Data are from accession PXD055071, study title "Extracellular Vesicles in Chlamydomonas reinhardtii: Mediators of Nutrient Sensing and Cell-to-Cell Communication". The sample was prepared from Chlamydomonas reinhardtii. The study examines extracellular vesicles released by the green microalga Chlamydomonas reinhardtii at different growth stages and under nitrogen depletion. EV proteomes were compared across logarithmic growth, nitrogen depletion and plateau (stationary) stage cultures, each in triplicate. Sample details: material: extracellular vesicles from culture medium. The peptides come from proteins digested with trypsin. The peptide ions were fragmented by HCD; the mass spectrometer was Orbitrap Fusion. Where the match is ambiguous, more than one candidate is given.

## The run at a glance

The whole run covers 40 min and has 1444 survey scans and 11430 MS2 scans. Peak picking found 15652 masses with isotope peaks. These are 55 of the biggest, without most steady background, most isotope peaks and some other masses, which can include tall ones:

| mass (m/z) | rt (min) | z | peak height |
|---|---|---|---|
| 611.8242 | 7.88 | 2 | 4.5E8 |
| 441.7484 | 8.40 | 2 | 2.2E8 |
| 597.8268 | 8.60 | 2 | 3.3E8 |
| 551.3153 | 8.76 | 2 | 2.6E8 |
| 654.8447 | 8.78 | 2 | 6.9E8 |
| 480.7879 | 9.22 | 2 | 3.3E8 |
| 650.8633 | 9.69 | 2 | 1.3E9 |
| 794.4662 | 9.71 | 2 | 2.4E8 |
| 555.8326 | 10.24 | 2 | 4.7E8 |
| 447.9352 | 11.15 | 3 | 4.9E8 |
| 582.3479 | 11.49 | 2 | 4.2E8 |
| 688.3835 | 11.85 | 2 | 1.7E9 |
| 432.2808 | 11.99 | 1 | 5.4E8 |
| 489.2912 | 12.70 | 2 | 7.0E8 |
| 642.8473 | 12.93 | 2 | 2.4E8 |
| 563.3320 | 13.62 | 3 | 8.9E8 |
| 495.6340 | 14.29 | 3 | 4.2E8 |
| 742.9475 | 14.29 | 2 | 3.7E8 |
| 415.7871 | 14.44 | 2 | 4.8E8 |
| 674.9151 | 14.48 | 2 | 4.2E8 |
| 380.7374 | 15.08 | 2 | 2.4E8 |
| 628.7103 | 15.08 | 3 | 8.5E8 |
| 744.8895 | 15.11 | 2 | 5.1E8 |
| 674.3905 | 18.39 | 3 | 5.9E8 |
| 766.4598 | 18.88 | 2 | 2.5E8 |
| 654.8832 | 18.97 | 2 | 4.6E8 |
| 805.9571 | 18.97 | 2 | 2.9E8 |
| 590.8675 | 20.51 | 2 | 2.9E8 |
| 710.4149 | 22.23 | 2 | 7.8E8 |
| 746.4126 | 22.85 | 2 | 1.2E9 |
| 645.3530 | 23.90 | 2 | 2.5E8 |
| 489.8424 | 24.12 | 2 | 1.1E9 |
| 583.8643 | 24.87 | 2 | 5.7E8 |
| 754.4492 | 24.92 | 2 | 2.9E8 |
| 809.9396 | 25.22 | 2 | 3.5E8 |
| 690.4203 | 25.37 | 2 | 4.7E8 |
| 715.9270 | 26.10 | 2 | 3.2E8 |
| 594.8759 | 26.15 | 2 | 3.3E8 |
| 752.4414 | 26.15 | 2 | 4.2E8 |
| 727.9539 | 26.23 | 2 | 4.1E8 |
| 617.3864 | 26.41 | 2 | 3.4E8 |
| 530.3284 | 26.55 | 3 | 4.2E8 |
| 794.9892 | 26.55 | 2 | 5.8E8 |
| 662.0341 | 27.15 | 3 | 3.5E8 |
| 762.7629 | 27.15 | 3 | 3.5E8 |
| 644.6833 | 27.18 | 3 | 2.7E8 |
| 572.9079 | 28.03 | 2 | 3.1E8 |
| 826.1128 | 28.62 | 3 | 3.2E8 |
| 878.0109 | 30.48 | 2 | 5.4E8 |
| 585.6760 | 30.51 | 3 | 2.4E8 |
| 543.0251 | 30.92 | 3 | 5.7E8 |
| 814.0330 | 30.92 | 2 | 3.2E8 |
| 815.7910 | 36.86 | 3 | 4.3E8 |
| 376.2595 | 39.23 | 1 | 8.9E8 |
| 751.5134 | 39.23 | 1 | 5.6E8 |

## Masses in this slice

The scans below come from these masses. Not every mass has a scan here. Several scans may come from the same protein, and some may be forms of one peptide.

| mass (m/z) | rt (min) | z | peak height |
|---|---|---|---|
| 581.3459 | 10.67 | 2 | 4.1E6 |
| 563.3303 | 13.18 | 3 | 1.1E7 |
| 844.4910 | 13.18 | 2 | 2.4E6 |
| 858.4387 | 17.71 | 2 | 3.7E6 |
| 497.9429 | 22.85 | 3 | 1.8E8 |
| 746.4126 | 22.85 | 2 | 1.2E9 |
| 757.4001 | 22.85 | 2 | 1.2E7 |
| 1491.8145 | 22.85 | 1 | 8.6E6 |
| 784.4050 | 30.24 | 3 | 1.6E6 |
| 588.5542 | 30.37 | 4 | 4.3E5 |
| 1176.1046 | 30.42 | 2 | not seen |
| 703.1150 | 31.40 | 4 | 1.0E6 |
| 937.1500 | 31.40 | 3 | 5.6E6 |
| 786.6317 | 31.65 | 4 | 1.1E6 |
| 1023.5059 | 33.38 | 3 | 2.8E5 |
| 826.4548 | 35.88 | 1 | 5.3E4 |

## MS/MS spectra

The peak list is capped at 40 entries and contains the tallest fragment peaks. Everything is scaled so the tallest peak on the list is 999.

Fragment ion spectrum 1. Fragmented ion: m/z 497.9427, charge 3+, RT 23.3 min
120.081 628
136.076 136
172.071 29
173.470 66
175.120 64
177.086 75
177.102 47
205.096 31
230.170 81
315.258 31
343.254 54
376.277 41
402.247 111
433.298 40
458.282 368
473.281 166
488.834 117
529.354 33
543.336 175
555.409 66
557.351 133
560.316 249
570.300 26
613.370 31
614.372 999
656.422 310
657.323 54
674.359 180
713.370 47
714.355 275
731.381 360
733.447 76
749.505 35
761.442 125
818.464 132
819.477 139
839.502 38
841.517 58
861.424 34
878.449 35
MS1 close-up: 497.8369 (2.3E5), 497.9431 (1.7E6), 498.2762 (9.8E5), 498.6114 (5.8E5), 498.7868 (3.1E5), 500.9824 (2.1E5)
Peptide call: [+229.1629]-IDVGFGNSANLR
Posterior probability: 99%
Alternative assignments: none
Matched peaks:
y1 175.120
y3 402.247
y4 473.281
y5 560.316
y6 674.359
y7 731.381
y8 878.449
b1 343.254
b2 458.282
b3 557.351
b4 614.372
b5 761.442
b6 818.464
y7-H2O 713.370
y7-NH3 714.355
y8-NH3 861.424
a1 315.258
a3 529.354
a5 733.447
GN internal 172.071
GF-CO internal 177.102
GF internal 205.096
Imm-F 120.081
tag ion 230.170

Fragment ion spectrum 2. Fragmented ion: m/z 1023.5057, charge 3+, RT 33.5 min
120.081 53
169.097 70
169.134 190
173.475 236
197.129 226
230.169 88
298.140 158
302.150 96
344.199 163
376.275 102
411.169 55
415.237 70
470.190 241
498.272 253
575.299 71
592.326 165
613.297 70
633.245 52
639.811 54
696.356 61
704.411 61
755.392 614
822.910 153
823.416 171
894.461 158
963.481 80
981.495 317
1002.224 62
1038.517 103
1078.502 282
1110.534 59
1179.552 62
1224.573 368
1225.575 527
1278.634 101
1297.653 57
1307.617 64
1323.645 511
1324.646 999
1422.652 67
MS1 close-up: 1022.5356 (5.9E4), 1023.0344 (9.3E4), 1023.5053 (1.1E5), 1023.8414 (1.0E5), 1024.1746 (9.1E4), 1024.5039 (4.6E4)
Peptide call: [+229.1629]-MYDLAASPAEILAADGATPTK[+229.1629]DNC[+57.0215]D
Posterior probability: 90%
Alternative assignments: none
Matched peaks:
y7 1078.502
y8 1179.552
y10 1307.617
y11 1422.652
b5 823.416
b6 894.461
b7 981.495
b10 1278.634
b7-H2O 963.481
tag ion 230.169

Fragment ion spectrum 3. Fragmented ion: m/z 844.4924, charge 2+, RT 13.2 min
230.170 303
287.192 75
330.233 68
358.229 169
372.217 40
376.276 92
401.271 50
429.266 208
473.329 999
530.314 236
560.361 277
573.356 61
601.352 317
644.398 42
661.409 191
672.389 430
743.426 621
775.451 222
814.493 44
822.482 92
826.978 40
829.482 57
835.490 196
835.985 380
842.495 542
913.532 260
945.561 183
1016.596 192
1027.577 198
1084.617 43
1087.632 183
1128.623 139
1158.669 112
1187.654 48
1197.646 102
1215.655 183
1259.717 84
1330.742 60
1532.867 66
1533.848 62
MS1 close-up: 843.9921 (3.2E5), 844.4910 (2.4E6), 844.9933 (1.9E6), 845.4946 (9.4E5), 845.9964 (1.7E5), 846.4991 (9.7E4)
Peptide call: [+229.1629]-GAATAAAVANTSPK[+229.1629]
Posterior probability: 99%
Alternative assignments: none
Matched peaks:
y1 376.276
y2 473.329
y3 560.361
y4 661.409
y5 775.451
y7 945.561
y8 1016.596
y9 1087.632
y10 1158.669
y11 1259.717
b1 287.192
b2 358.229
b3 429.266
b4 530.314
b5 601.352
b6 672.389
b7 743.426
b8 842.495
b9 913.532
b10 1027.577
b11 1128.623
b12 1215.655
b12-H2O 1197.646
a2 330.233
a3 401.271
a5 573.356
a6 644.398
a12 1187.654
prec-H2O^2 835.490
prec-NH3^2 835.985
tag ion 230.170

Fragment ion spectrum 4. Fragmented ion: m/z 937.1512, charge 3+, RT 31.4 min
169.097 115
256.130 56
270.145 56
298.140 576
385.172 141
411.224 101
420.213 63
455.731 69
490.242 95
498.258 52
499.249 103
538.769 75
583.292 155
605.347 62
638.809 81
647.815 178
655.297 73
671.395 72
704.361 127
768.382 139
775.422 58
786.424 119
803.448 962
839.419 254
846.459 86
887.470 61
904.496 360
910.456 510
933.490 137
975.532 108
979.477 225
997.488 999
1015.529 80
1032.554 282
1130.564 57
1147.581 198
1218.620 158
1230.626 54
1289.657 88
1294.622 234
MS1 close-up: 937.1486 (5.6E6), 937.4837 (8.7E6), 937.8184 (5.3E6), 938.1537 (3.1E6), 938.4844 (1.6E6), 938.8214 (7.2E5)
Peptide call: [+229.1629]-M[+15.9949]YDLAASPAEILAADGATPTK[+229.1629]DN
Posterior probability: 99%
Alternative assignments: none
Matched peaks:
y3 605.347
y5 803.448
y6 904.496
y7 975.532
y8 1032.554
y9 1147.581
y10 1218.620
y11 1289.657
b3 655.297
b4 768.382
b5 839.419
b6 910.456
b7 997.488
b10 1294.622
y5-NH3 786.424
y6-NH3 887.470
y8-NH3 1015.529
y9-NH3 1130.564
b5-CH4SO 775.422
b6-CH4SO 846.459
b7-CH4SO 933.490
b7-H2O 979.477
b10-CH4SO 1230.626
PA internal 169.097
ASP internal 256.130
ATP internal 270.145
PAE internal 298.140
SPAE internal 385.172
PAEI internal 411.224
PTK[+229.1629]D internal 671.395

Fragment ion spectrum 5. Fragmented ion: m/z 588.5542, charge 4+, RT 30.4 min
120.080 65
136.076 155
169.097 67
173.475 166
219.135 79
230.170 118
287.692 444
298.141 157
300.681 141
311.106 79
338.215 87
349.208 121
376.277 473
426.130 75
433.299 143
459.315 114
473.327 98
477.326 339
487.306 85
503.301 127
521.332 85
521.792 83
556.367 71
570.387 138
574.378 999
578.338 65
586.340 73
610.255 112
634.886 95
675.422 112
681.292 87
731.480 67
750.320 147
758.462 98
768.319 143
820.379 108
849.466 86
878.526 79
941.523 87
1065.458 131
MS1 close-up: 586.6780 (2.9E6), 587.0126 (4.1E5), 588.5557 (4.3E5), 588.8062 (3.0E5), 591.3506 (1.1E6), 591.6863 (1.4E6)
Peptide call: M[+15.9949]YDLAASPAEILAADGATPTK[+229.1629]
Posterior probability: 99%
Alternative assignments: none
Matched peaks:
y1 376.277
y2 477.326
y3 574.378
y3^2 287.692
y4 675.422
y4^2 338.215
b2 311.106
b3 426.130
b5 610.255
b6 681.292
b7 768.319
b10 1065.458
y2-H2O 459.315
y3-H2O 556.367
y9-H2O^2 521.792
y10-H2O^2 578.338
b7-H2O 750.320
PA internal 169.097
PAE internal 298.141
Imm-Y 136.076
tag ion 230.170

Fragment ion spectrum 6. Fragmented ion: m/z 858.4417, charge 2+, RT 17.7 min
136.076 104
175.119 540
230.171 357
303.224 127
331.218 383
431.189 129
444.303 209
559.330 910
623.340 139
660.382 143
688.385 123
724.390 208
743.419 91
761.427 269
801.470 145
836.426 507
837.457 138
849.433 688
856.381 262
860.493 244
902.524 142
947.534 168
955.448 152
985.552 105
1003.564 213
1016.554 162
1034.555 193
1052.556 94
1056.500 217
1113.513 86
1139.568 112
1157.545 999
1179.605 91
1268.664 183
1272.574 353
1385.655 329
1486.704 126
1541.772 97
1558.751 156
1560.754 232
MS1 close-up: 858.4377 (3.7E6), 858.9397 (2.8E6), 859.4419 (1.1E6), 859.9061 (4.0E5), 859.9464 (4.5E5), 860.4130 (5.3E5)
Peptide call: [+229.1629]-TLDTTVSSYATGDR
Posterior probability: 90%
Alternative assignments: none
Matched peaks:
y1 175.119
y8 856.381
y9 955.448
y10 1056.500
y11 1157.545
y12 1272.574
y13 1385.655
b1 331.218
b2 444.303
b3 559.330
b4 660.382
b5 761.427
b6 860.493
b7 947.534
b8 1034.555
b10 1268.664
y4-NH3 431.189
b5-H2O 743.419
b8-H2O 1016.554
b9-H2O 1179.605
a1 303.224
prec-H2O^2 849.433
Imm-Y 136.076
tag ion 230.171

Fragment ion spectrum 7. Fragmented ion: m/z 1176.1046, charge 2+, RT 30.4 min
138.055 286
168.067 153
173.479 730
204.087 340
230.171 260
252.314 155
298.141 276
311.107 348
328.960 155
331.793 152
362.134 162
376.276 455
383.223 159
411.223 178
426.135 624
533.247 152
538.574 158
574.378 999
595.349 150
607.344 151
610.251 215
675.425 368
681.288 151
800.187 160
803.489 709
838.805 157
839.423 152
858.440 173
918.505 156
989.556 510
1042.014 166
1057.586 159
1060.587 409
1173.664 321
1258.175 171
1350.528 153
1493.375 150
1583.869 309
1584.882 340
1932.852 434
Same neutral mass as scan 5, at another charge and at about the same time. Shared peaks include scan 5's b2, b3, b5, b6, y1, y3 and y4.
Peptide call: M[+15.9949]YDLAASPAEILAADGATPTK[+229.1629]
Posterior probability: 99%
Alternative assignments: none
Matched peaks:
y1 376.276
y3 574.378
y4 675.425
y6 803.489
y7 918.505
y8 989.556
y9 1060.587
y10 1173.664
y14 1583.869
b2 311.107
b3 426.135
b5 610.251
b6 681.288
b3-CH4SO 362.134
PAE internal 298.141
PAEI internal 411.223
PAEILA internal 595.349
tag ion 230.171
y14+i 1584.882

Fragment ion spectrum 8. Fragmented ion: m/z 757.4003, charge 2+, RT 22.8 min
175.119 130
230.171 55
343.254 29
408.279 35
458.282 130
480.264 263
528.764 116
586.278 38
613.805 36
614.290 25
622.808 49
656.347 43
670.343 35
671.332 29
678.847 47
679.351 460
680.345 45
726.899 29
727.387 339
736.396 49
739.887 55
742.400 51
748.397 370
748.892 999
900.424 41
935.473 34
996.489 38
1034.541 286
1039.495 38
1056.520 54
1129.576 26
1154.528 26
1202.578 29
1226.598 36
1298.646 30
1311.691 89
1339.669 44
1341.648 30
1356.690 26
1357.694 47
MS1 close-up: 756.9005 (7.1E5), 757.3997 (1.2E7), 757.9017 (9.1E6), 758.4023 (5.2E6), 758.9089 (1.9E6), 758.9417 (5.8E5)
Peptide call: [+229.1629]-IDVGFGNSANLR with a sodium ion in place of a proton (+21.982 Da); the site is not settled
Posterior probability: 40%
Alternative assignments: none
Matched peaks:
y1 175.119
y9 935.473
y10 1034.541
y11^2 586.278
b1 343.254
b2 480.264
b10 1226.598
y6-H2O 656.347
y11-NH3 1154.528
prec-H2O^2 748.397
prec-NH3^2 748.892
tag ion 230.171

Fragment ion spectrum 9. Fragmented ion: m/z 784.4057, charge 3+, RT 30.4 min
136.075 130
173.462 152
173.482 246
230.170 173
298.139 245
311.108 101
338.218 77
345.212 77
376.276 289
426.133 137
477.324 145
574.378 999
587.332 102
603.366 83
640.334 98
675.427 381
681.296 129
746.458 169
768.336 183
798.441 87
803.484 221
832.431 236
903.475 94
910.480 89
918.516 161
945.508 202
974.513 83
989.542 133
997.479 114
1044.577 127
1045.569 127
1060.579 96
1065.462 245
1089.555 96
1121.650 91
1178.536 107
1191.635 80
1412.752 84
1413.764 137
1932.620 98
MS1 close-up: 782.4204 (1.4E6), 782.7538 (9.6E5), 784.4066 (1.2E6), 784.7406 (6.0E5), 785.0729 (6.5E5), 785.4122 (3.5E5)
The same neutral mass as scan 7, at another charge and at about the same time. The peaks in common include that scan's b6, y1, y3, y4, y6, y7, y8 and y9.
Peptide call: M[+15.9949]YDLAASPAEILAADGATPTK[+229.1629]
Posterior probability: 99%
Alternative assignments: none
Matched peaks:
y1 376.276
y2 477.324
y3 574.378
y4 675.427
y4^2 338.218
y5 746.458
y6 803.484
y7 918.516
y8 989.542
y9 1060.579
y10^2 587.332
b2 311.108
b3 426.133
b6 681.296
b7 768.336
b10 1065.462
b11 1178.536
PAE internal 298.139
Imm-Y 136.075
tag ion 230.170

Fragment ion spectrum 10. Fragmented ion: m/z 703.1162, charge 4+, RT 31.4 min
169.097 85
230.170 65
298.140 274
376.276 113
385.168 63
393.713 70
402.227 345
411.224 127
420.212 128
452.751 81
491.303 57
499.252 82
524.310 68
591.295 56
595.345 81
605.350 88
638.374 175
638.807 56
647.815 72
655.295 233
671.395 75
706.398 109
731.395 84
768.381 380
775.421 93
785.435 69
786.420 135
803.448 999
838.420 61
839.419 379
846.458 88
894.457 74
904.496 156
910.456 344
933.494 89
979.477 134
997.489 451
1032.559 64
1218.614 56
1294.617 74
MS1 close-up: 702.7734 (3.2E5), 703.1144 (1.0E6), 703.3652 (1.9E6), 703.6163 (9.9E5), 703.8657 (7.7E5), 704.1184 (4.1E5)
Same neutral mass as scan 4, in a different charge state and at about the same time. Shared peaks include scan 4's b6, b7, b10, y3, y5, y6, y8 and y10.
Peptide call: [+229.1629]-M[+15.9949]YDLAASPAEILAADGATPTK[+229.1629]DN
Posterior probability: 99%
Alternative assignments: none
Matched peaks:
y3 605.350
y4 706.398
y5 803.448
y5^2 402.227
y6 904.496
y6^2 452.751
y8 1032.559
y10 1218.614
b3 655.295
b4 768.381
b5 839.419
b6 910.456
b7 997.489
b10 1294.617
y5-H2O 785.435
y5-NH3 786.420
y5-NH3^2 393.713
b3-CH4SO 591.295
b5-CH4SO 775.421
b6-CH4SO 846.458
b7-CH4SO 933.494
b7-H2O 979.477
PA internal 169.097
PAE internal 298.140
PAEI internal 411.224
PAEIL internal 524.310
PAEILA internal 595.345
PTK[+229.1629]D internal 671.395
tag ion 230.170

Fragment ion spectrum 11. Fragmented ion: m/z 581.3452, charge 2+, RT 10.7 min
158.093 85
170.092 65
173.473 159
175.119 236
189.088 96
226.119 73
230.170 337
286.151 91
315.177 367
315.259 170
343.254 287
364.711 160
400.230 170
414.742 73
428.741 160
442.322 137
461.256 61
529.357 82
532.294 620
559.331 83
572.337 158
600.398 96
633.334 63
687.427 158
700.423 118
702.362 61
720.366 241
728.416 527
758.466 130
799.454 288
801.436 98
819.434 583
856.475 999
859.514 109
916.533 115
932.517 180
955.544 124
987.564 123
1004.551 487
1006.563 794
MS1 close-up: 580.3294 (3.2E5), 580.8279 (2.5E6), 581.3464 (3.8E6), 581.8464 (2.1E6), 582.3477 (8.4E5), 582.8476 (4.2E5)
Peptide call: [+229.1629]-IVSASATGAR
Posterior probability: 99%
Alternative assignments: none
Matched peaks:
y1 175.119
y7 633.334
y8 720.366
y9 819.434
b1 343.254
b2 442.322
b3 529.357
b4 600.398
b5 687.427
b6 758.466
b7 859.514
b8 916.533
b9 987.564
y1-NH3 158.093
y3-NH3 286.151
y8-H2O 702.362
a1 315.259
prec-H2O^2 572.337
tag ion 230.170

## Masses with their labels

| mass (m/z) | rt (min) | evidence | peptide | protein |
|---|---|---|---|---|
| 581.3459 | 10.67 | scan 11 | [+229.1629]-IVSASATGAR | Uncharacterized protein (A0A2K3DCH9) |
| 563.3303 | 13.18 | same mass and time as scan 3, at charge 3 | [+229.1629]-GAATAAAVANTSPK[+229.1629] | Uncharacterized protein (A0A2K3DCH9) |
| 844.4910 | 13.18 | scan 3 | [+229.1629]-GAATAAAVANTSPK[+229.1629] | Uncharacterized protein (A0A2K3DCH9) |
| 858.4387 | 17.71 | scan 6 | [+229.1629]-TLDTTVSSYATGDR | Uncharacterized protein (A0A2K3DCH9) |
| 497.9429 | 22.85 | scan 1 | [+229.1629]-IDVGFGNSANLR | Uncharacterized protein (A0A2K3DCH9) |
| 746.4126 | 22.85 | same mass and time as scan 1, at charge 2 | [+229.1629]-IDVGFGNSANLR | Uncharacterized protein (A0A2K3DCH9) |
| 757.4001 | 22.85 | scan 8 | [+229.1629]-IDVGFGNSANLR, carrying a sodium ion in place of a proton (+21.982 Da) at an undetermined site (only a guess) | Uncharacterized protein (A0A2K3DCH9), if the peptide is right |
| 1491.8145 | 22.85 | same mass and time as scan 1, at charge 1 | [+229.1629]-IDVGFGNSANLR | Uncharacterized protein (A0A2K3DCH9) |
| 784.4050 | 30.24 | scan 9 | M[+15.9949]YDLAASPAEILAADGATPTK[+229.1629] | Uncharacterized protein (A0A2K3DCH9) |
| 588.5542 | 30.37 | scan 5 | M[+15.9949]YDLAASPAEILAADGATPTK[+229.1629] | Uncharacterized protein (A0A2K3DCH9) |
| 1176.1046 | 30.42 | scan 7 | M[+15.9949]YDLAASPAEILAADGATPTK[+229.1629] | Uncharacterized protein (A0A2K3DCH9) |
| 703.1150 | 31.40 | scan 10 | [+229.1629]-M[+15.9949]YDLAASPAEILAADGATPTK[+229.1629]DN | Uncharacterized protein (A0A2K3DCH9) |
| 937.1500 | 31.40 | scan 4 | [+229.1629]-M[+15.9949]YDLAASPAEILAADGATPTK[+229.1629]DN | Uncharacterized protein (A0A2K3DCH9) |
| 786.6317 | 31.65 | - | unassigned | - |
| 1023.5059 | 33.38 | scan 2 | [+229.1629]-MYDLAASPAEILAADGATPTK[+229.1629]DNC[+57.0215]D | Uncharacterized protein (A0A2K3DCH9) |
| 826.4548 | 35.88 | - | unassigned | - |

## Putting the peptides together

- Scans 1, 2, 3, 4, 5, 6, 7, 9, 10 and 11: 7 peptides of Uncharacterized protein (CHLRE_09g392867v5, A0A2K3DCH9). These scans cover residues 2732-2741, 2869-2893 and 2931-2970 of its 4389 residues. Scan 8 may belong here too.